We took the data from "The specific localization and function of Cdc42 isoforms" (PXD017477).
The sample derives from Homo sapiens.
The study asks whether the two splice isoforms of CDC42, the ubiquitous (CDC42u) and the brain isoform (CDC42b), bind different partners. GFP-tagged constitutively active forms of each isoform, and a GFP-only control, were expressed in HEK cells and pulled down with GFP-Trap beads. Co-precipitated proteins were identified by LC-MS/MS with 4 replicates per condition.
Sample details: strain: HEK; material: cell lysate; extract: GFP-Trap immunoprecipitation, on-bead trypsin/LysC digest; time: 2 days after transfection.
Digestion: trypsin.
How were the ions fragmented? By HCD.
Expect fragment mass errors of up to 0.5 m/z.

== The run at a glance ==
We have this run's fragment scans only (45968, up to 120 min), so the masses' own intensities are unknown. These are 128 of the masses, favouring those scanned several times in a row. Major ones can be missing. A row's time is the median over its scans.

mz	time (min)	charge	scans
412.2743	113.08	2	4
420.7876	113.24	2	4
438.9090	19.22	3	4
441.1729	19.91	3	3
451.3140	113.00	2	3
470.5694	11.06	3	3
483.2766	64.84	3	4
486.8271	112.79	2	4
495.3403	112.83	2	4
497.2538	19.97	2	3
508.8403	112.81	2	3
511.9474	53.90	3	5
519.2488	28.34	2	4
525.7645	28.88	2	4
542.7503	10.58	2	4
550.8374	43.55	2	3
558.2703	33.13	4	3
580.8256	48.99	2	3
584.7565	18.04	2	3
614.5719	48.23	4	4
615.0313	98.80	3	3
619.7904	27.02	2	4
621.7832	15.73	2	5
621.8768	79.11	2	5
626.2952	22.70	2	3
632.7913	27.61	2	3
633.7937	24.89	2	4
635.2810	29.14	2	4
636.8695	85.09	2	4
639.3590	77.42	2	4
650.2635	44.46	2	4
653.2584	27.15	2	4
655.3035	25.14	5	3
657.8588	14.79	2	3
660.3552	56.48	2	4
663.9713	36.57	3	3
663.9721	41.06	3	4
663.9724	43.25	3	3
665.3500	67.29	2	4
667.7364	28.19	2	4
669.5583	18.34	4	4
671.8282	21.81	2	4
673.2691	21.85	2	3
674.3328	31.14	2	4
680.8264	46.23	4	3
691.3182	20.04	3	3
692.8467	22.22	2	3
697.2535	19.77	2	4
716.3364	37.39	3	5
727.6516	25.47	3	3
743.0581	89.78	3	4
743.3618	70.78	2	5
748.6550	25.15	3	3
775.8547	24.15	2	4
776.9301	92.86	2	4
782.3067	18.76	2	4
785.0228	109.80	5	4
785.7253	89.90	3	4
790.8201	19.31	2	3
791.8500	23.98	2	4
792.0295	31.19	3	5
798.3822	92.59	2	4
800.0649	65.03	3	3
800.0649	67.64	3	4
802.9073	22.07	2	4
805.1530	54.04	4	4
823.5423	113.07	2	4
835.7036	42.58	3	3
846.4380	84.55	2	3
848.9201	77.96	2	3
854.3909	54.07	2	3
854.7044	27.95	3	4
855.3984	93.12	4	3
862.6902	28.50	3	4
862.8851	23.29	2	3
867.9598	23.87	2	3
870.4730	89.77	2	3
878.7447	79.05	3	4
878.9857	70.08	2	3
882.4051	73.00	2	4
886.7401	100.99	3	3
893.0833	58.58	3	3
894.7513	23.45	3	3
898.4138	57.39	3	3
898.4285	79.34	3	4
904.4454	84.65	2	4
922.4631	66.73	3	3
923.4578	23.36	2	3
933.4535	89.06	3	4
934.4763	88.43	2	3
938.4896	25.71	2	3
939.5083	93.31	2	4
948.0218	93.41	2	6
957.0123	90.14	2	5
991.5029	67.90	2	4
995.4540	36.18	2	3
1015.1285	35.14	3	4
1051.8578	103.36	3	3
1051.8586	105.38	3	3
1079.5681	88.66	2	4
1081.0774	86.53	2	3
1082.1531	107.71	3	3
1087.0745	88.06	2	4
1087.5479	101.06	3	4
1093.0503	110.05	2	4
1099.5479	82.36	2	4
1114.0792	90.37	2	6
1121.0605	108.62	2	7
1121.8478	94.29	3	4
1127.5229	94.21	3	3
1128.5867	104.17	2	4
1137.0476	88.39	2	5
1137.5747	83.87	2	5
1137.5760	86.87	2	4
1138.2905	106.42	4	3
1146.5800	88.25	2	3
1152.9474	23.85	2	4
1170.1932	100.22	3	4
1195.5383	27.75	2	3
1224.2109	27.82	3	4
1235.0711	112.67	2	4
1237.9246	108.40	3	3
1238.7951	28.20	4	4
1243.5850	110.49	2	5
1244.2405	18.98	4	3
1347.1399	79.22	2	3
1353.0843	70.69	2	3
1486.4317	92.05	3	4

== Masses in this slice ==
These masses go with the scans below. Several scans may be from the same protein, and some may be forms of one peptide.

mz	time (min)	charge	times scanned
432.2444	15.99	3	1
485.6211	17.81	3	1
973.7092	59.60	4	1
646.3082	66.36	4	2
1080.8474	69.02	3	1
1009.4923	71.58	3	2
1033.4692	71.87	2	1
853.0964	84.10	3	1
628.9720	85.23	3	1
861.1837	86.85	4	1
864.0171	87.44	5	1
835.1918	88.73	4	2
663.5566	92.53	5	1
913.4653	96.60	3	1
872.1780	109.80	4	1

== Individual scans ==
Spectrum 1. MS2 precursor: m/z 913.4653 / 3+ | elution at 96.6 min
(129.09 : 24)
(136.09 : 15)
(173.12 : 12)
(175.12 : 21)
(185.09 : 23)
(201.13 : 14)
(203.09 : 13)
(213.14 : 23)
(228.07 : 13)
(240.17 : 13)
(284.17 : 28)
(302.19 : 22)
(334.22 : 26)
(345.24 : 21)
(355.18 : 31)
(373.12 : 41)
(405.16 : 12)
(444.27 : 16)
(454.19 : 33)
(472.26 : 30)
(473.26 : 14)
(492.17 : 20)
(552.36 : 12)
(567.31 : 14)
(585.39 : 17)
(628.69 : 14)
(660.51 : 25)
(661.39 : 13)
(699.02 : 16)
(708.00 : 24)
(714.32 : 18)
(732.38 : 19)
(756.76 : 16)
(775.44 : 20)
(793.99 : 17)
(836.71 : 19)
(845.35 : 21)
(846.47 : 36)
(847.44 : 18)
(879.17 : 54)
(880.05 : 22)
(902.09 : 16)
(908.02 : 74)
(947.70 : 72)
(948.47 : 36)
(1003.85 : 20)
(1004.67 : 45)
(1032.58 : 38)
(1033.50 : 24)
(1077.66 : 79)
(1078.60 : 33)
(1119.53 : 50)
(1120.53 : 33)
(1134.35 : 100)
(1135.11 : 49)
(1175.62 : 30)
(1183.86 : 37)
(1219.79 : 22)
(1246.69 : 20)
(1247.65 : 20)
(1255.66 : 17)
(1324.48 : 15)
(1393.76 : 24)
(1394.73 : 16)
Shortlist:
1. ETAAVIFLHGLGDTGHSWADALSTIR	very strong
Fragment annotation: 175.12 -> y(1), 203.09 -> a(2), 213.14 -> b(2)-H2O, 284.17 -> b(3)-H2O, 302.19 -> b(3), 355.18 -> b(4)-H2O, 373.12 -> b(4), 444.27 -> a(5), 454.19 -> b(5)-H2O, 472.26 -> b(5), 567.31 -> b(6)-H2O or y(16)+++, 585.39 -> b(6), 660.51 -> y(6), 661.39 -> y(6) 13C, 699.02 -> y(13)-H2O++, 708.00 -> y(13)++, 714.32 -> b(7)-H2O, 732.38 -> b(7), 775.44 -> y(7), 793.99 -> y(15)++, 846.47 -> y(8), 847.44 -> y(8) 13C, 879.17 -> y(17)++, 947.70 -> y(18)++, 1032.58 -> y(9), 1033.50 -> y(9) 13C, 1077.66 -> y(20)++, 1119.53 -> y(10), 1120.53 -> y(10) 13C, 1134.35 -> y(21)++, 1175.62 -> b(23)++, 1183.86 -> y(22)++

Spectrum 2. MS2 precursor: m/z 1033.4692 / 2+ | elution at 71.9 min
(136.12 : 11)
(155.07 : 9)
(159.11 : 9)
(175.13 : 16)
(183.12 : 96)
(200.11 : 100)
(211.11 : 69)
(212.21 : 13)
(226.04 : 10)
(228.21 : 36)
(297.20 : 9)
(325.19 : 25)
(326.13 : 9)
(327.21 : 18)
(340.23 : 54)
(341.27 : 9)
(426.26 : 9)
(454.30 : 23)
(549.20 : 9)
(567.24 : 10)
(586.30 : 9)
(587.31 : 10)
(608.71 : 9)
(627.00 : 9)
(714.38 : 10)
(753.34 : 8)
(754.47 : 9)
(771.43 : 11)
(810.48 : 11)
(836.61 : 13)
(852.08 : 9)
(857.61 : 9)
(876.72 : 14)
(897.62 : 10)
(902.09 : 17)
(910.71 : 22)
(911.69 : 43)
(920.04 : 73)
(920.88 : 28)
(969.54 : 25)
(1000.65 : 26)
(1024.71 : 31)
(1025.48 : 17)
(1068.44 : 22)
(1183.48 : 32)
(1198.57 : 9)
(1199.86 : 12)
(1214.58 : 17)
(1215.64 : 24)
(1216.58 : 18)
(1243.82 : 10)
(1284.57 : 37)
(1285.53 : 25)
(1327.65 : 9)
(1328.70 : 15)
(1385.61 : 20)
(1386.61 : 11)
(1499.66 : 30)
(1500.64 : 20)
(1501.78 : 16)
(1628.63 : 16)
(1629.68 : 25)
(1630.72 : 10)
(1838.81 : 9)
Shortlist:
1. NLPIENTTDCLSTM[+15.9949]AS[-18.0106]VCR	very weak
2. NLPIENTTDCLST[-18.0106]M[+15.9949]ASVCR	very weak
3. NLPIENTTDCLS[-18.0106]TM[+15.9949]ASVCR	very weak
Localization is not certain.
Fragment annotation (first sequence): 175.13 -> y(1), 200.11 -> a(2), 211.11 -> b(2)-NH3, 228.21 -> b(2), 297.20 -> a(3), 325.19 -> b(3), 567.24 -> b(5), 754.47 -> a(7), 920.04 -> y(17)++, 1024.71 -> prec-H2O++, 1068.44 -> y(10), 1183.48 -> y(11), 1214.58 -> b(11), 1284.57 -> y(12), 1285.53 -> y(12) 13C, 1385.61 -> y(13), 1386.61 -> y(13) 13C, 1499.66 -> y(14), 1500.64 -> y(14) 13C, 1628.63 -> y(15), 1838.81 -> y(17)

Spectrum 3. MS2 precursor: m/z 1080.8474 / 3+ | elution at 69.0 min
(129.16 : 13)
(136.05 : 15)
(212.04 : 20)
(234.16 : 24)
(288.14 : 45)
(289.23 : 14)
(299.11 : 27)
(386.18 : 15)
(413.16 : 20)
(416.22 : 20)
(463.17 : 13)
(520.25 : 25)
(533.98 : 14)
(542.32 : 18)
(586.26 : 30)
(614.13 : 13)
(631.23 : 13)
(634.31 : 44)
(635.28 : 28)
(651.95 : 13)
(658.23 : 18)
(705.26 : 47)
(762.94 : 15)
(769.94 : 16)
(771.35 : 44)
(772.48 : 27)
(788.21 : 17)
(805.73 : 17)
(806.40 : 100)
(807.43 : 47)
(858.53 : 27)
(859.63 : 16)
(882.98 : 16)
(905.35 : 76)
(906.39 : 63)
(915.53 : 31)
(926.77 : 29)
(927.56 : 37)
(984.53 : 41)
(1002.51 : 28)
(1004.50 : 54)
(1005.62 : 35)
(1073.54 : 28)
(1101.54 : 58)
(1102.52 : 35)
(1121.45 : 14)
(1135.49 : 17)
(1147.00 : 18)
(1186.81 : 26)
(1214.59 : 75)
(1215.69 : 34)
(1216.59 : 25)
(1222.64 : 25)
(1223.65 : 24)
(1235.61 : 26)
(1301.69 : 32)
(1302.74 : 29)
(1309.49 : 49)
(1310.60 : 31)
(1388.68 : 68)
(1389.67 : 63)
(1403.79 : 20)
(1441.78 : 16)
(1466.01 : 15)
Shortlist:
1. RGSDELLSGSVLSSPNSNMSSMVVTANGNDSK	very strong
Fragment annotation: 129.16 -> a(1) or y(1)-H2O, 234.16 -> y(2), 386.18 -> b(7)++, 416.22 -> b(4), 463.17 -> y(4), 520.25 -> y(5), 634.31 -> y(6), 658.23 -> b(6), 705.26 -> y(7), 771.35 -> b(7), 772.48 -> b(7) 13C, 806.40 -> y(8), 807.43 -> y(8) 13C, 858.53 -> b(8), 859.63 -> b(8) 13C, 905.35 -> y(9), 915.53 -> b(9), 926.77 -> y(18)++, 1002.51 -> b(10), 1004.50 -> y(10), 1005.62 -> y(10) 13C, 1073.54 -> a(11), 1101.54 -> b(11), 1102.52 -> b(11) 13C, 1135.49 -> y(11), 1214.59 -> b(12), 1215.69 -> b(12) 13C, 1222.64 -> y(12), 1223.65 -> y(12) 13C, 1235.61 -> y(25)++, 1301.69 -> b(13), 1302.74 -> b(13) 13C, 1309.49 -> y(13), 1310.60 -> y(13) 13C, 1388.68 -> b(14)

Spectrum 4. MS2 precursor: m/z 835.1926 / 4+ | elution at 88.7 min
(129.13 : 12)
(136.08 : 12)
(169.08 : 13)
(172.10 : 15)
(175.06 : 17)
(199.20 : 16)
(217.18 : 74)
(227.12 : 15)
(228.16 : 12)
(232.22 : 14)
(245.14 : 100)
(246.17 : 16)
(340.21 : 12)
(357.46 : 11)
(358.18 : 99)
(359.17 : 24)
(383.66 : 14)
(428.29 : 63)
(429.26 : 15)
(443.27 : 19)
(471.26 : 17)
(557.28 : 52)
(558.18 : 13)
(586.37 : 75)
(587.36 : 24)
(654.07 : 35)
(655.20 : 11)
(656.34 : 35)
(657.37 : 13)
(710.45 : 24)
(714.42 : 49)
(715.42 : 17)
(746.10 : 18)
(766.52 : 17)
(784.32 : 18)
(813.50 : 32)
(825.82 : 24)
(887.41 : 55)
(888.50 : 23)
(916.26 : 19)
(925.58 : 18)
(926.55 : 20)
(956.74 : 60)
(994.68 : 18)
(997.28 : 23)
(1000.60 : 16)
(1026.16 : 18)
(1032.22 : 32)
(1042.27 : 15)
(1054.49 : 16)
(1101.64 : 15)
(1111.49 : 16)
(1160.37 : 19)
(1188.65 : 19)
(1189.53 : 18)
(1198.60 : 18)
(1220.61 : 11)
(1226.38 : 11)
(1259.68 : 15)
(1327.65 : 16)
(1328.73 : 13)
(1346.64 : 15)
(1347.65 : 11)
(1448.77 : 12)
Shortlist:
1. MLLLPSAADGRGTAITHALTSASTLCQVEPVGR isolated at M+1	strong
Fragment annotation: 175.06 -> y(1), 217.18 -> a(2), 227.12 -> b(2)-H2O, 232.22 -> y(2), 245.14 -> b(2), 340.21 -> b(3)-H2O, 358.18 -> b(3), 359.17 -> b(3) 13C, 428.29 -> y(4), 429.26 -> y(4) 13C, 443.27 -> a(4), 471.26 -> b(4), 557.28 -> y(5), 558.18 -> y(5) 13C, 656.34 -> y(6), 657.37 -> y(6) 13C, 746.10 -> b(23)+++, 784.32 -> y(7), 887.41 -> y(8), 888.50 -> y(8) 13C, 926.55 -> y(18)-H2O++, 1000.60 -> y(9), 1101.64 -> y(10), 1188.65 -> y(11), 1189.53 -> y(11) 13C, 1259.68 -> y(12), 1346.64 -> y(13), 1347.65 -> y(13) 13C

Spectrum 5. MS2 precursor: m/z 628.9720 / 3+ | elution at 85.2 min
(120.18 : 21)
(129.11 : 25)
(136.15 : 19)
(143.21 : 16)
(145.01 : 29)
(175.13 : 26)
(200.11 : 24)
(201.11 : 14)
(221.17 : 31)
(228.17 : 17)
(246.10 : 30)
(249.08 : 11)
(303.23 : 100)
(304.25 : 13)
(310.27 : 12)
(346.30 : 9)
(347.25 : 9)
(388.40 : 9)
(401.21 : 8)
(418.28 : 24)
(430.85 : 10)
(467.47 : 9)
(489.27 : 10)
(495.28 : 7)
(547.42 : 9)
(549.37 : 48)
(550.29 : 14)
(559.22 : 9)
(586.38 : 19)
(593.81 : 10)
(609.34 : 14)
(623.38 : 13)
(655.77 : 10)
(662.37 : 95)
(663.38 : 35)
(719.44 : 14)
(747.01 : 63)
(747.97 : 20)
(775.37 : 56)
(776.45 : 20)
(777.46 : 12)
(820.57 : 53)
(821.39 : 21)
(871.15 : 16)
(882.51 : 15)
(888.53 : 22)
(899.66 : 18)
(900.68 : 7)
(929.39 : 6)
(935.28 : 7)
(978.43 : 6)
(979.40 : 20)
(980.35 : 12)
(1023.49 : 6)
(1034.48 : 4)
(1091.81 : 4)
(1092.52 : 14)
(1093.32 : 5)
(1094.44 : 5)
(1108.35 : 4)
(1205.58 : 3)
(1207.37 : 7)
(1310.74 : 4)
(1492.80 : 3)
Shortlist:
1. SGTFCLAD[-18.0106]TCLLLM[+15.9949]DKR	very weak
2. SGTFCLADTCLLLM[+15.9949]D[-18.0106]KR	very weak
3. SGTFCLADT[-18.0106]CLLLM[+15.9949]DKR	very weak
Localization is not certain.
Fragment annotation (first sequence): 120.18 -> imm(F), 145.01 -> b(2), 175.13 -> y(1), 228.17 -> b(3)-H2O, 246.10 -> b(3), 303.23 -> y(2), 401.21 -> y(3)-NH3, 418.28 -> y(3), 430.85 -> b(9)-H2O++, 495.28 -> y(8)-H2O++, 609.34 -> b(6), 662.37 -> b(7)-H2O, 663.38 -> b(7)-H2O 13C, 747.01 -> y(13)++, 820.57 -> y(14)++, 871.15 -> y(15)++, 899.66 -> y(16)++, 1205.58 -> y(10), 1492.80 -> y(13)

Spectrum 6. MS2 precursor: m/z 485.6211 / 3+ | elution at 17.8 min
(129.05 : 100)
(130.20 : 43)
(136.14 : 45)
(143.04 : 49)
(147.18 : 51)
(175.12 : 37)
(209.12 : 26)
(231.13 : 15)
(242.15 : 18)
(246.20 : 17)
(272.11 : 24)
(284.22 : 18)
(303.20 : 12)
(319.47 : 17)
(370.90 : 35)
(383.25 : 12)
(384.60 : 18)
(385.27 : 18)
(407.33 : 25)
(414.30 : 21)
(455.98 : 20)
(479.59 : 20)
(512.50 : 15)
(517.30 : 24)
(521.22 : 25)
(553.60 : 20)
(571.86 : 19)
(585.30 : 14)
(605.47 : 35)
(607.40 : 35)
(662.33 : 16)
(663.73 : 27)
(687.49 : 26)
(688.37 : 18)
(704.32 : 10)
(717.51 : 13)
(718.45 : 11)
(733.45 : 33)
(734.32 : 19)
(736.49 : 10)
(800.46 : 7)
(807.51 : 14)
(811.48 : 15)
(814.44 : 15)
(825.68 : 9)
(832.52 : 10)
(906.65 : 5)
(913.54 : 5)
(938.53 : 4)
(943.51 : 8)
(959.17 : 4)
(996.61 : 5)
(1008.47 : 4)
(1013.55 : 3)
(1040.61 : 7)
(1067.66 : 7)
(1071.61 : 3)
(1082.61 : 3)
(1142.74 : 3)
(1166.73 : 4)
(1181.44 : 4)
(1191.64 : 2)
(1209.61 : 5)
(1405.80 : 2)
Shortlist:
1. KLRQELGICPAVK	strong
Fragment annotation: 129.05 -> y(1)-H2O, 147.18 -> y(1), 242.15 -> b(2), 246.20 -> y(2), 384.60 -> b(6)++, 414.30 -> y(4), 512.50 -> b(9)-H2O++, 517.30 -> y(5), 521.22 -> b(9)++, 605.47 -> b(11)++, 607.40 -> y(11)++, 663.73 -> y(12)++, 687.49 -> y(7), 800.46 -> y(8), 807.51 -> b(7)-H2O, 825.68 -> b(7), 938.53 -> b(8), 1040.61 -> y(10)-NH3, 1191.64 -> b(11)-H2O, 1209.61 -> b(11)

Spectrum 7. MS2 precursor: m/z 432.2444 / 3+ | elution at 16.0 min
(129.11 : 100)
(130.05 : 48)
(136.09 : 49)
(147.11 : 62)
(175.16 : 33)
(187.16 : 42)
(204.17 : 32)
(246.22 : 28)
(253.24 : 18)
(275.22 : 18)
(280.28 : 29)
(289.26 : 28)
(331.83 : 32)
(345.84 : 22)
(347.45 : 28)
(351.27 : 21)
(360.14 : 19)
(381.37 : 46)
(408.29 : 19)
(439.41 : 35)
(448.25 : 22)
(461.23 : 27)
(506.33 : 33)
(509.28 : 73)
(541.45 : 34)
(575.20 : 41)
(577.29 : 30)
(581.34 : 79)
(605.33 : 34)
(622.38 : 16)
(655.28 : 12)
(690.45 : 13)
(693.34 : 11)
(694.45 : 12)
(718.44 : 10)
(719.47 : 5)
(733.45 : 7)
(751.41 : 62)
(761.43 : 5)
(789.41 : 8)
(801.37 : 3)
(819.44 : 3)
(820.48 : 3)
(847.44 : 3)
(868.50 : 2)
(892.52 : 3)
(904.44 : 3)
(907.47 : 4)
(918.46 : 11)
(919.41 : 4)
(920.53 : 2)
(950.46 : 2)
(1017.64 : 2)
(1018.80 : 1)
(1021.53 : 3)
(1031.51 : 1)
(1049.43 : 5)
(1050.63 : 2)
Shortlist:
1. RYKELVEMVK	very strong
Fragment annotation: 129.11 -> a(1) or y(1)-H2O, 136.09 -> imm(Y), 147.11 -> y(1), 246.22 -> y(2), 280.28 -> b(4)-H2O++, 289.26 -> b(4)++, 345.84 -> b(5)++, 360.14 -> y(6)++ or y(3)-NH3, 448.25 -> b(3), 506.33 -> y(4), 575.20 -> b(9)++, 577.29 -> b(4), 605.33 -> y(5), 690.45 -> b(5), 718.44 -> y(6), 719.47 -> y(6) 13C, 789.41 -> b(6), 847.44 -> y(7), 918.46 -> b(7), 919.41 -> b(7) 13C, 1031.51 -> b(8)-H2O, 1049.43 -> b(8), 1050.63 -> b(8) 13C

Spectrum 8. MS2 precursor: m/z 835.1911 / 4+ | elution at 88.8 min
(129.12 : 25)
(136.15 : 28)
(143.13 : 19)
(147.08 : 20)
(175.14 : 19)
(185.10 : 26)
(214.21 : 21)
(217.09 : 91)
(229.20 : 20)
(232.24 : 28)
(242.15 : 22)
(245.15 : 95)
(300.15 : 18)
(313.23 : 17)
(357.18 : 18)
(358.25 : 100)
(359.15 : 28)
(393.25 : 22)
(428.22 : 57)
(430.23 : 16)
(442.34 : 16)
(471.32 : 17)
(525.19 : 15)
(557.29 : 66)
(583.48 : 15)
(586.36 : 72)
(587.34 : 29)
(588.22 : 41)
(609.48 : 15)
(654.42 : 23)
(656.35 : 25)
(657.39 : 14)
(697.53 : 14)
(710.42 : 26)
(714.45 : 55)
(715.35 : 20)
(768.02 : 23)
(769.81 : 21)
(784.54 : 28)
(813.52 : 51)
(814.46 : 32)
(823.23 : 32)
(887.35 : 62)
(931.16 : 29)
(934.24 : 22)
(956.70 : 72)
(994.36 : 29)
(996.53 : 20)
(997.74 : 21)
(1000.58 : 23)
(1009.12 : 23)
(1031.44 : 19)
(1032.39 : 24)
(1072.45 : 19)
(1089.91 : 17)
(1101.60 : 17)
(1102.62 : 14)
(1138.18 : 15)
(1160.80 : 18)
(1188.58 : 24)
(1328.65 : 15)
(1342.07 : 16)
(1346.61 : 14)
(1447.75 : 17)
Shortlist:
1. MLLLPSAADGRGTAITHALTSASTLCQVEPVGR isolated at M+1	strong
Fragment annotation: 175.14 -> y(1), 217.09 -> a(2), 232.24 -> y(2), 245.15 -> b(2), 313.23 -> y(3)-H2O, 358.25 -> b(3), 359.15 -> b(3) 13C, 428.22 -> y(4), 471.32 -> b(4), 557.29 -> y(5), 656.35 -> y(6), 657.39 -> y(6) 13C, 887.35 -> y(8), 996.53 -> b(20)++, 1000.58 -> y(9), 1101.60 -> y(10), 1102.62 -> y(10) 13C, 1188.58 -> y(11), 1328.65 -> y(13)-H2O, 1342.07 -> y(27)++, 1346.61 -> y(13), 1447.75 -> y(14)

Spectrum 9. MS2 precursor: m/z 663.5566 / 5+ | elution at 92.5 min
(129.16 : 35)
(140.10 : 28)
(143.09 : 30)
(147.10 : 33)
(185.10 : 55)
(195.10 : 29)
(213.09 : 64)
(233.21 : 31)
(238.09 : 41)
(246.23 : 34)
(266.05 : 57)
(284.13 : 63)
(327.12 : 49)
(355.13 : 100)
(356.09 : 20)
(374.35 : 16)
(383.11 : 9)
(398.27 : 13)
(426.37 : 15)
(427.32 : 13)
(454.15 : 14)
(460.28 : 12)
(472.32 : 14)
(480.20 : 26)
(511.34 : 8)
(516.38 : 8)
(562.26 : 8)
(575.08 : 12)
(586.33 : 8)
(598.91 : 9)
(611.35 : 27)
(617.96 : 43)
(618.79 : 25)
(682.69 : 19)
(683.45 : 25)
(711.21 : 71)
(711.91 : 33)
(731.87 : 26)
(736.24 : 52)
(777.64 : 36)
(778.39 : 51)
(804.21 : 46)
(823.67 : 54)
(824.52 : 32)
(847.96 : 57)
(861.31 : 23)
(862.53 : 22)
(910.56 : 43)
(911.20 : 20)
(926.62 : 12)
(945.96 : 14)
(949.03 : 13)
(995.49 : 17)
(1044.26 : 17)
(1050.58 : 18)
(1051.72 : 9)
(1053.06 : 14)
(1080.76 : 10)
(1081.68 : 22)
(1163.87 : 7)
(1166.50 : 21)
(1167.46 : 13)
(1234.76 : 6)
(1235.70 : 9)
Shortlist:
1. ETAAVIFLHGLGDTGHSWADALSTIRLPHVK isolated at M+1	very strong
Fragment annotation: 129.16 -> y(1)-H2O, 147.10 -> y(1), 213.09 -> b(2)-H2O, 246.23 -> y(2), 284.13 -> b(3)-H2O, 355.13 -> b(4)-H2O, 356.09 -> b(4)-H2O 13C, 383.11 -> y(3), 454.15 -> b(5)-H2O, 472.32 -> b(5), 480.20 -> y(4), 611.35 -> y(16)+++, 617.96 -> y(11)++, 711.21 -> y(13)++, 804.21 -> y(14)++, 823.67 -> y(23)+++, 847.96 -> y(15)++, 861.31 -> y(24)+++, 910.56 -> y(25)+++, 995.49 -> y(18)++, 1050.58 -> y(9), 1051.72 -> y(9) 13C, 1163.87 -> y(10), 1166.50 -> y(22)++ or b(23)-H2O++

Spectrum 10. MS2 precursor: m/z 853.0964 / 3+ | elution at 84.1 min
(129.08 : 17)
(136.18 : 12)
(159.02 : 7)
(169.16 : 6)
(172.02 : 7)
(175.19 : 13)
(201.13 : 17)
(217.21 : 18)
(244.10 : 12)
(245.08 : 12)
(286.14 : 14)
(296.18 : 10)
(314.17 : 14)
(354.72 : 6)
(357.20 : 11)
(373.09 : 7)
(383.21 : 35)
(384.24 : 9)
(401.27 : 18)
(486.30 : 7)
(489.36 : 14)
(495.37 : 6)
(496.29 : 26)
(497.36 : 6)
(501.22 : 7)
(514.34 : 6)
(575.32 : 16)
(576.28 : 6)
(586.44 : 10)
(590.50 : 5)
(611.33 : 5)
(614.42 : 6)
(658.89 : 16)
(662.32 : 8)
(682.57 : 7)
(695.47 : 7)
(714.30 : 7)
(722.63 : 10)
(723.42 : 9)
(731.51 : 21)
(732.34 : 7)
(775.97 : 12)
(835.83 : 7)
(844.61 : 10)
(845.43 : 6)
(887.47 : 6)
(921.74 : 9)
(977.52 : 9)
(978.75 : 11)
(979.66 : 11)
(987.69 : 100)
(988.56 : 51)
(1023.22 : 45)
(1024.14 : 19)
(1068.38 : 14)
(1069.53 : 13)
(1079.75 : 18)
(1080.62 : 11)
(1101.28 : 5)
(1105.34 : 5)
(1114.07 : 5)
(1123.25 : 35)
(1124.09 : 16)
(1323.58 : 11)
Shortlist: not identified

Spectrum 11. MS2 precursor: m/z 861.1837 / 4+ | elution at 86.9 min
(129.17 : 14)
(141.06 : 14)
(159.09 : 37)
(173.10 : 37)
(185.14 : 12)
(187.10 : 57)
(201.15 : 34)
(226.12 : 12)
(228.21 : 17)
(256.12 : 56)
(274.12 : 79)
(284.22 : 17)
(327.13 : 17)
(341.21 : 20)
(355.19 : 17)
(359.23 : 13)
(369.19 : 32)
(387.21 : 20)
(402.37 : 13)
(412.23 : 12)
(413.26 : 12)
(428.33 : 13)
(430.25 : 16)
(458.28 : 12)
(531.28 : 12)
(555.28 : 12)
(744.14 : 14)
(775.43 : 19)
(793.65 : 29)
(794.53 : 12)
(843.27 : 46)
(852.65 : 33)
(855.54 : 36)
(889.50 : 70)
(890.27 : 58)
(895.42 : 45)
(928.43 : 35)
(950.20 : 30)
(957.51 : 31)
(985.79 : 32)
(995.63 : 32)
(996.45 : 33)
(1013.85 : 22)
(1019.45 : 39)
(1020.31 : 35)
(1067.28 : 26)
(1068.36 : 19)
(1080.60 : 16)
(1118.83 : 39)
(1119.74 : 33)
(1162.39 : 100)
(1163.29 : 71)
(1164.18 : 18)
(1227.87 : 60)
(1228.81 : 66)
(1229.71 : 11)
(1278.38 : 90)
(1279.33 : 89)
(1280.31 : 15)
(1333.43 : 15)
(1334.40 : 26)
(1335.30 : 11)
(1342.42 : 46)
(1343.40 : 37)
Shortlist:
1. GESLADSVQTMSCYADVVVLRHPQPGAVELAAK	strong
Fragment annotation: 129.17 -> y(1)-H2O, 159.09 -> a(2), 187.10 -> b(2), 256.12 -> b(3)-H2O, 274.12 -> b(3), 359.23 -> a(4), 369.19 -> b(4)-H2O, 387.21 -> b(4), 402.37 -> y(4), 428.33 -> y(9)++, 430.25 -> a(5), 458.28 -> b(5), 531.28 -> y(5), 555.28 -> b(6)-H2O, 744.14 -> y(14)++, 775.43 -> y(22)+++, 793.65 -> y(15)++, 843.27 -> y(16)++, 852.65 -> y(24)+++, 855.54 -> y(9), 895.42 -> y(25)+++ or b(25)+++, 928.43 -> y(26)+++, 950.20 -> y(18)++, 957.51 -> y(27)+++, 985.79 -> y(19)++, 995.63 -> y(28)+++, 1019.45 -> y(29)+++, 1067.28 -> y(20)++, 1080.60 -> y(11), 1118.83 -> y(21)++, 1162.39 -> y(22)++, 1227.87 -> y(23)++, 1278.38 -> y(24)++, 1342.42 -> y(25)++

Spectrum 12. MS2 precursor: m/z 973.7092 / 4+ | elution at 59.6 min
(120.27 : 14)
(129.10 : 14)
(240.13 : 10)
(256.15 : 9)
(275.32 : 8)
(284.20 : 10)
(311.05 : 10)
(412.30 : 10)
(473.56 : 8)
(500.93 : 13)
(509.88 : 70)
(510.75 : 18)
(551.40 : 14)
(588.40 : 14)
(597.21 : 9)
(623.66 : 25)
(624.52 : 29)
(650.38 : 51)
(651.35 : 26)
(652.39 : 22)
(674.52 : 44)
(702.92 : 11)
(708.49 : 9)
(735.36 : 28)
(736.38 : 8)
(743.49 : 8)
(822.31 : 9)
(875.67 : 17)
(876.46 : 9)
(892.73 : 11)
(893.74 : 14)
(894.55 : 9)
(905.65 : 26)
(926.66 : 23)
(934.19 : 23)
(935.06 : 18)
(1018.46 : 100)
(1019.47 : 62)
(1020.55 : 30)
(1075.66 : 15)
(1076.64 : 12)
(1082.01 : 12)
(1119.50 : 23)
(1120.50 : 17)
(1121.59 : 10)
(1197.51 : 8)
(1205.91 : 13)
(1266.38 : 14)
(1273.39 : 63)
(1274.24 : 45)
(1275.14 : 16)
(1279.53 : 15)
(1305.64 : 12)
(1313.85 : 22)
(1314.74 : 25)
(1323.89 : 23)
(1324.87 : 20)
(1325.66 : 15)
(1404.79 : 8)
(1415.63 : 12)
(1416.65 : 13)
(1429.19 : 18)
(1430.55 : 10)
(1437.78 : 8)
Shortlist:
1. KEHGVVPQADNATPSERFEGPYTDFTPWTTEEQK	strong
Fragment annotation: 129.10 -> y(1)-H2O, 240.13 -> b(2)-H2O, 275.32 -> y(2), 509.88 -> y(8)++, 551.40 -> b(5), 588.40 -> b(11)++, 650.38 -> b(6), 651.35 -> b(6) 13C, 674.52 -> b(13)++, 735.36 -> y(6), 736.38 -> y(6) 13C, 1018.46 -> y(8), 1019.47 -> y(8) 13C, 1075.66 -> b(20)++, 1119.50 -> y(9), 1120.50 -> y(9) 13C, 1273.39 -> y(21)++, 1313.85 -> b(24)++, 1314.74 -> y(22)-H2O++, 1323.89 -> y(22)++, 1437.78 -> b(26)++

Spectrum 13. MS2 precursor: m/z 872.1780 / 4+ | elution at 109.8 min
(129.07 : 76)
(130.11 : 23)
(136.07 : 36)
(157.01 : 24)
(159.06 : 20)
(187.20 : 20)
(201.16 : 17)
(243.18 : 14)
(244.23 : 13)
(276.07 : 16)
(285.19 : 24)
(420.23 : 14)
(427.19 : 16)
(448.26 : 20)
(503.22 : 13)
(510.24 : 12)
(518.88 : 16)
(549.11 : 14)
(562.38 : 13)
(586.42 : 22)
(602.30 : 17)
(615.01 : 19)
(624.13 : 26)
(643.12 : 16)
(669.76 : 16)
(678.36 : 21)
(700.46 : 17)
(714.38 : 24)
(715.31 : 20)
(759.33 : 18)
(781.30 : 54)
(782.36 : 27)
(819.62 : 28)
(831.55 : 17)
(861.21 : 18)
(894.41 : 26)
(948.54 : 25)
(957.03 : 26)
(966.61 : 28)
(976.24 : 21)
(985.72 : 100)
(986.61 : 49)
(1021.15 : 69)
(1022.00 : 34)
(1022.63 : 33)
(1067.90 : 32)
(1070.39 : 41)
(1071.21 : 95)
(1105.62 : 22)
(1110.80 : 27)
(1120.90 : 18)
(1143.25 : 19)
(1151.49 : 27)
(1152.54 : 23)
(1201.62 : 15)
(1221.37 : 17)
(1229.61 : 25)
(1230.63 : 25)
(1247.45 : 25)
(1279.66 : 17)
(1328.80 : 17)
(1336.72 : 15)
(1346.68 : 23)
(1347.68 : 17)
Shortlist:
1. GVQYLNEIKDSVVAGFQWATKEGALCEENMR	strong
Fragment annotation: 129.07 -> a(2), 136.07 -> imm(Y), 157.01 -> b(2), 159.06 -> imm(W), 285.19 -> b(3), 420.23 -> y(3), 448.26 -> b(4), 549.11 -> y(4), 678.36 -> y(5), 781.30 -> y(6), 782.36 -> y(6) 13C, 819.62 -> y(14)++, 861.21 -> b(16)++, 894.41 -> y(7), 957.03 -> y(16)++, 985.72 -> y(17)++, 1021.15 -> y(18)++, 1022.63 -> y(9), 1067.90 -> y(28)+++, 1070.39 -> y(19)++, 1151.49 -> y(10), 1152.54 -> y(10) 13C, 1221.37 -> y(22)++, 1229.61 -> b(11)-H2O, 1230.63 -> b(11)-NH3, 1247.45 -> b(11), 1279.66 -> y(11), 1346.68 -> b(12), 1347.68 -> b(12) 13C

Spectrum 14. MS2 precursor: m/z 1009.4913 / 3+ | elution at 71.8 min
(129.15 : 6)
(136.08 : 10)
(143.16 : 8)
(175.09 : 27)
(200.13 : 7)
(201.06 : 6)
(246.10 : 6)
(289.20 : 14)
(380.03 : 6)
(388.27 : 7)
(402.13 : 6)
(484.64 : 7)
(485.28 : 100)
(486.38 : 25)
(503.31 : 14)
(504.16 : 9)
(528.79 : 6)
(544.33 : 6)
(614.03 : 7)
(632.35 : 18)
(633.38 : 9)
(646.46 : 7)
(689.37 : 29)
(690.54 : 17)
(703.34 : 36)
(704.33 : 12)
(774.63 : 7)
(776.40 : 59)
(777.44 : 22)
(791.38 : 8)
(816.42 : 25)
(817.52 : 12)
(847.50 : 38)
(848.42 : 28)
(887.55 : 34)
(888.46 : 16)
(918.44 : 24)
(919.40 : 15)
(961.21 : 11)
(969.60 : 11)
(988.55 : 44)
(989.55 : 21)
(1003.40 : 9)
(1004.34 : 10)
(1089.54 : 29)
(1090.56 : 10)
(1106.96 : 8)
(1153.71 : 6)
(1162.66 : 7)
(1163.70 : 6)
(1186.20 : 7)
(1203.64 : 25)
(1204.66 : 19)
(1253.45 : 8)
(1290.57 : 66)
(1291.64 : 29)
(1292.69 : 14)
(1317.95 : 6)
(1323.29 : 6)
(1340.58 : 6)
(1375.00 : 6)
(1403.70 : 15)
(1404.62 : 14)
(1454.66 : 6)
Shortlist: unidentified

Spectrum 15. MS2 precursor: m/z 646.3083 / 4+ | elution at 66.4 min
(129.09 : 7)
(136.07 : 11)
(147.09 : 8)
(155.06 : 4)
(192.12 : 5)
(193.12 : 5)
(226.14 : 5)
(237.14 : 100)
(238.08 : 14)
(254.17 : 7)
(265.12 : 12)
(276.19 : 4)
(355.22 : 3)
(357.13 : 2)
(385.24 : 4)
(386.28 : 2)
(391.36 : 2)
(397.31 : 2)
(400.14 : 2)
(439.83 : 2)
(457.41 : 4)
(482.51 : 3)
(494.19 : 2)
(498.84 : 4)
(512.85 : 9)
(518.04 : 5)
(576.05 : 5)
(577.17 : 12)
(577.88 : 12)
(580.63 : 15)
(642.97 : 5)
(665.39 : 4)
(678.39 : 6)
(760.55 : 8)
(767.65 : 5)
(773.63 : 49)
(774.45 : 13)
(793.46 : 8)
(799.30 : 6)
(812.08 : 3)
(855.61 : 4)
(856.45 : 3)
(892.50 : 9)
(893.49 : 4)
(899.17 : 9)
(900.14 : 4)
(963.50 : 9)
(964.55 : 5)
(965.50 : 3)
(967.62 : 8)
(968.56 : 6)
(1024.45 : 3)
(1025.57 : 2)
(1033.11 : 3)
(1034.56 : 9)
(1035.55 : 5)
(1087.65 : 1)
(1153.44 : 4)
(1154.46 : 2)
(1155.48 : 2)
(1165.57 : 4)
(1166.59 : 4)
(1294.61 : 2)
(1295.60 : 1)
Shortlist:
1. TYPGVMHSSCPQEMAAVKEFLEK	strong
Fragment annotation: 129.09 -> y(1)-H2O, 136.07 -> imm(Y), 147.09 -> y(1), 237.14 -> a(2), 265.12 -> b(2), 276.19 -> y(2), 397.31 -> y(6)++, 580.63 -> b(11)++, 665.39 -> y(5), 760.55 -> y(13)++, 773.63 -> y(21)+++, 793.46 -> y(6), 812.08 -> y(14)++, 855.61 -> y(15)++, 892.50 -> y(7), 893.49 -> y(7) 13C, 899.17 -> y(16)++, 963.50 -> y(8), 964.55 -> y(8) 13C, 967.62 -> y(17)++, 1033.11 -> y(18)++, 1034.56 -> y(9), 1035.55 -> y(9) 13C, 1165.57 -> y(10), 1166.59 -> y(10) 13C, 1294.61 -> y(11), 1295.60 -> y(11) 13C

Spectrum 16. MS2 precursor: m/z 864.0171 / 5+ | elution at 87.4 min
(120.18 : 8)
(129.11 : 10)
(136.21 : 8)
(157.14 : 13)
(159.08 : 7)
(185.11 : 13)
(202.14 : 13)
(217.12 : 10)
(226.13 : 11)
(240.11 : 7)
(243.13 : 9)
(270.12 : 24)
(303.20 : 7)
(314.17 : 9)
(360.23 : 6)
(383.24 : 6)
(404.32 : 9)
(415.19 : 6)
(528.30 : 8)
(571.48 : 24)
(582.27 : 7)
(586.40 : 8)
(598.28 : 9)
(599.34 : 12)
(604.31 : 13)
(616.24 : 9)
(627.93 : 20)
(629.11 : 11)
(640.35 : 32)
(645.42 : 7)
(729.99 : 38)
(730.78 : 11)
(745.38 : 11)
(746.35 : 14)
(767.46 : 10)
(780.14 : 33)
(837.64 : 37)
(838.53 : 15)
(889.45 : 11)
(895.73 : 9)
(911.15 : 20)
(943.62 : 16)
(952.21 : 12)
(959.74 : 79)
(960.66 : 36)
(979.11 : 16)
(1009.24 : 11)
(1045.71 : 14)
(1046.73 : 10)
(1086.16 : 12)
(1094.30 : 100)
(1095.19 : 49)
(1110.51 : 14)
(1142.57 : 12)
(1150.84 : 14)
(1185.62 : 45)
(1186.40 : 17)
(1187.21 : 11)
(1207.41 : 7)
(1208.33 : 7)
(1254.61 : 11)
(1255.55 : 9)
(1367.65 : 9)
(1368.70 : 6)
Shortlist:
1. SNTGGQAFPQCVFDHWQILPGDPFDNSSRPSQVVAETRK	strong
Fragment annotation: 120.18 -> imm(F), 129.11 -> y(1)-H2O, 159.08 -> imm(W), 185.11 -> b(2)-NH3, 202.14 -> b(2), 360.23 -> b(4), 404.32 -> y(3), 528.30 -> b(6)-NH3, 586.40 -> y(5)-H2O, 598.28 -> b(7)-H2O, 604.31 -> y(5), 616.24 -> b(7), 729.99 -> y(20)+++, 745.38 -> b(8)-H2O, 746.35 -> b(8)-NH3, 767.46 -> y(21)+++, 780.14 -> y(14)++, 837.64 -> y(15)++, 911.15 -> y(16)++, 959.74 -> y(17)++, 1009.24 -> b(18)++, 1045.71 -> y(19)++, 1094.30 -> y(20)++, 1110.51 -> y(29)+++, 1142.57 -> b(21)++, 1150.84 -> y(21)++, 1185.62 -> y(31)+++, 1207.41 -> y(22)++

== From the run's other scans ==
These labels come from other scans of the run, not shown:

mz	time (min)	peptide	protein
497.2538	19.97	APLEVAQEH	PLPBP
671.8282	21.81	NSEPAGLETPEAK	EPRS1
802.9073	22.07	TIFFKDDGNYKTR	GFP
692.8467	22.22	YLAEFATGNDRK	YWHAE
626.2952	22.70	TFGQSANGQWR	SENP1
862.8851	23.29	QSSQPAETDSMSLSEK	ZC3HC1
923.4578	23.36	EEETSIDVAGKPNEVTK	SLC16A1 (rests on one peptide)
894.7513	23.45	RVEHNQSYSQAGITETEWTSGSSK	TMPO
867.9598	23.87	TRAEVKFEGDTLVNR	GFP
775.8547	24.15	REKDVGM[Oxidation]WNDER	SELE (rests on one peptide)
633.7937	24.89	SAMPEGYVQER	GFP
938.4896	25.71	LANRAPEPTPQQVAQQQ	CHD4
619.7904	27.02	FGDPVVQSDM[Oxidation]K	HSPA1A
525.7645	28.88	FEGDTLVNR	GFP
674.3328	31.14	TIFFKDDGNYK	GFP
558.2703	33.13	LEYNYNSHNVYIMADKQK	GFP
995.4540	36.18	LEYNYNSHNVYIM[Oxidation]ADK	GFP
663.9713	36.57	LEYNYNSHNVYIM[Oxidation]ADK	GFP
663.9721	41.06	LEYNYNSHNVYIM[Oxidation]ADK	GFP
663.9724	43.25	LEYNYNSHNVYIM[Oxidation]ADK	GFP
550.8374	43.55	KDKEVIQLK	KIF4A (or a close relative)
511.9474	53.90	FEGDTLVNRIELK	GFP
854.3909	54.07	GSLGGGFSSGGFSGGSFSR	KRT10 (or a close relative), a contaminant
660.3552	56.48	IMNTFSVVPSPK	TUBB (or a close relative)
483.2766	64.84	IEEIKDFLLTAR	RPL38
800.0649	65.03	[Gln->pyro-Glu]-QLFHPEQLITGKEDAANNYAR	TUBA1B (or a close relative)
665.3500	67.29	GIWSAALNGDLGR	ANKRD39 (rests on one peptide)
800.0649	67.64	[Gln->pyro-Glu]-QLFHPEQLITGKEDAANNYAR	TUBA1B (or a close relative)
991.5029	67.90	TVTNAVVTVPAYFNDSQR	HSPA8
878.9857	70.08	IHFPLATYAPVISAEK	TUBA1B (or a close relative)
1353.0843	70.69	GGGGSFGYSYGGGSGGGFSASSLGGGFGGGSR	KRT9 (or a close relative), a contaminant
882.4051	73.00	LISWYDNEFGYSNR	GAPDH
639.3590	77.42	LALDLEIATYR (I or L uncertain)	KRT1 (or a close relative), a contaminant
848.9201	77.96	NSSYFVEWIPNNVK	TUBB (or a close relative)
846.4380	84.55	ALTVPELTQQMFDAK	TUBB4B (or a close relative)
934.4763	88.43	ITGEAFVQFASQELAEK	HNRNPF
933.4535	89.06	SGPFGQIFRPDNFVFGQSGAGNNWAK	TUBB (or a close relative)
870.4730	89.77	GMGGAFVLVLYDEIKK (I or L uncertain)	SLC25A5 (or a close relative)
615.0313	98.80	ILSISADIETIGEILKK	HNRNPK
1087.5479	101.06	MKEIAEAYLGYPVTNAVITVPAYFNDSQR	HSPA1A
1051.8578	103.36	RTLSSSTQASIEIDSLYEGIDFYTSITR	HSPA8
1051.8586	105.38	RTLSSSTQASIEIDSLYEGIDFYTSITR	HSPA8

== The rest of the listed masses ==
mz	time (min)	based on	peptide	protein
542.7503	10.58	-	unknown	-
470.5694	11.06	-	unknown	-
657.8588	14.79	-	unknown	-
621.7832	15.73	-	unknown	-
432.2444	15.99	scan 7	RYKELVEMVK	DNAJC2
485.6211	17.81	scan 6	KLRQELGICPAVK	CAD
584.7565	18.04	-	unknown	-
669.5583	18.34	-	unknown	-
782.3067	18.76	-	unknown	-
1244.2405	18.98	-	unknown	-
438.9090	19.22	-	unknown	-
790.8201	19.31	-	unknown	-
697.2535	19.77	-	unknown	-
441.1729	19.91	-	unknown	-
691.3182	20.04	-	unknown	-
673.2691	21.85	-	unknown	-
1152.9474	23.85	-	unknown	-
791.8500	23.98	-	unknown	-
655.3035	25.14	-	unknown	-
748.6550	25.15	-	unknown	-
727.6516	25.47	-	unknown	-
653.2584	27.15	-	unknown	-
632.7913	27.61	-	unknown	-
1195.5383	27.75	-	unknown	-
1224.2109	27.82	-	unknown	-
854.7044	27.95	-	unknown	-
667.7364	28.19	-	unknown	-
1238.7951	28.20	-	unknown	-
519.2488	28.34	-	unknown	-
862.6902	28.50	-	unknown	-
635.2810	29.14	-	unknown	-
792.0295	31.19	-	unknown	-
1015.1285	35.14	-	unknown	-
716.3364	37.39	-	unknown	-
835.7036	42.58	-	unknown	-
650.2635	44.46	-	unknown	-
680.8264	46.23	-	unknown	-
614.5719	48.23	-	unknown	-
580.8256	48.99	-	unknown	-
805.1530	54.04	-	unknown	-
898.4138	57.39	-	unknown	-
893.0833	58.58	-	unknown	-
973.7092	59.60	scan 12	KEHGVVPQADNATPSERFEGPYTDFTPWTTEEQK	DNAJC2
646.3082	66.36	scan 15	TYPGVMHSSCPQEMAAVKEFLEK	LYPLA2
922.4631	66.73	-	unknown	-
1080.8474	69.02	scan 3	RGSDELLSGSVLSSPNSNMSSMVVTANGNDSK	PTBP2
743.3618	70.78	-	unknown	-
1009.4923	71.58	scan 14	unknown	-
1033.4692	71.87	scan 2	NLPIENTTDCLSTM[+15.9949]AS[-18.0106]VCR (only a guess)	CYRIB, if the peptide is right
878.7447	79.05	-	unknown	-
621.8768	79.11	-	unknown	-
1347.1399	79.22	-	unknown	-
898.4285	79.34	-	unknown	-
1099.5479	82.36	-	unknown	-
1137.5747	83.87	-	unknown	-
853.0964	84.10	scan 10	unknown	-
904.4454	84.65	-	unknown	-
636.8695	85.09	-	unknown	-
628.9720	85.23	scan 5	SGTFCLAD[-18.0106]TCLLLM[+15.9949]DKR (only a guess)	PTPN1, if the peptide is right
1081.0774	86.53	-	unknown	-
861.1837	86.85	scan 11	GESLADSVQTMSCYADVVVLRHPQPGAVELAAK	CAD
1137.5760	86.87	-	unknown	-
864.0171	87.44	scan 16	SNTGGQAFPQCVFDHWQILPGDPFDNSSRPSQVVAETRK	EEF2
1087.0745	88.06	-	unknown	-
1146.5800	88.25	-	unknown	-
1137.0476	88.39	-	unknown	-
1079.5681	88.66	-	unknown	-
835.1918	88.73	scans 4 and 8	MLLLPSAADGRGTAITHALTSASTLCQVEPVGR isolated at M+1	DNAJC2
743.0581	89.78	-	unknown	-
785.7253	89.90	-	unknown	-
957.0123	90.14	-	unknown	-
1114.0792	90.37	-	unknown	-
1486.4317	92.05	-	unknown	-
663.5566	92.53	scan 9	ETAAVIFLHGLGDTGHSWADALSTIRLPHVK isolated at M+1	LYPLA2
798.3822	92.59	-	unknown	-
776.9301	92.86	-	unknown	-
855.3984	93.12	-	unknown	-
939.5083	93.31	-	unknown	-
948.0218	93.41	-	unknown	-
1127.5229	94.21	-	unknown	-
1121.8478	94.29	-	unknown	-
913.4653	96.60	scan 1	ETAAVIFLHGLGDTGHSWADALSTIR	LYPLA2
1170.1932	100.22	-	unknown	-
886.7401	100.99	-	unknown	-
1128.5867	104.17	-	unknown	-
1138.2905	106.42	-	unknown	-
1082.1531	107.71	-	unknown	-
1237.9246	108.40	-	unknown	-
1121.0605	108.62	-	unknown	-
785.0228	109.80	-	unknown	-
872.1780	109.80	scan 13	GVQYLNEIKDSVVAGFQWATKEGALCEENMR	EEF2
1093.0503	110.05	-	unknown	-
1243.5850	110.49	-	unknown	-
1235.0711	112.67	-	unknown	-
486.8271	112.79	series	likely a PEG-type polymer or detergent, one of a series 44.026 Da apart in neutral mass	-
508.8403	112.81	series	likely a PEG-type polymer or detergent, one of a series 44.026 Da apart in neutral mass	-
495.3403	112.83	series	likely a PEG-type polymer or detergent, one of a series 44.026 Da apart in neutral mass	-
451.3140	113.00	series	likely a PEG-type polymer or detergent, one of a series 44.026 Da apart in neutral mass	-
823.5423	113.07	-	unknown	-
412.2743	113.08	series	likely a PEG-type polymer or detergent, one of a series 44.026 Da apart in neutral mass	-
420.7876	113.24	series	likely a PEG-type polymer or detergent, one of a series 44.026 Da apart in neutral mass	-

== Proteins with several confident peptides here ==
- Scans 1, 9 and 15: 3 peptides of Acyl-protein thioesterase 2 (LYPLA2, O95372). These scans cover residues 23-53 and 204-226 of its 231 residues.
- Scans 4, 7, 8 and 12: 3 peptides of DnaJ homolog subfamily C member 2 (DNAJC2, Q99543). These scans cover residues 1-33, 527-560 and 595-604 of its 621 residues.
- Scans 6 and 11: 2 peptides of Multifunctional protein CAD (CAD, P27708). These scans cover residues 889-901 and 2004-2036 of its 2225 residues.
- Scans 13 and 16: 2 peptides of Elongation factor 2 (EEF2, P13639). These scans cover residues 668-698 and 802-840 of its 858 residues.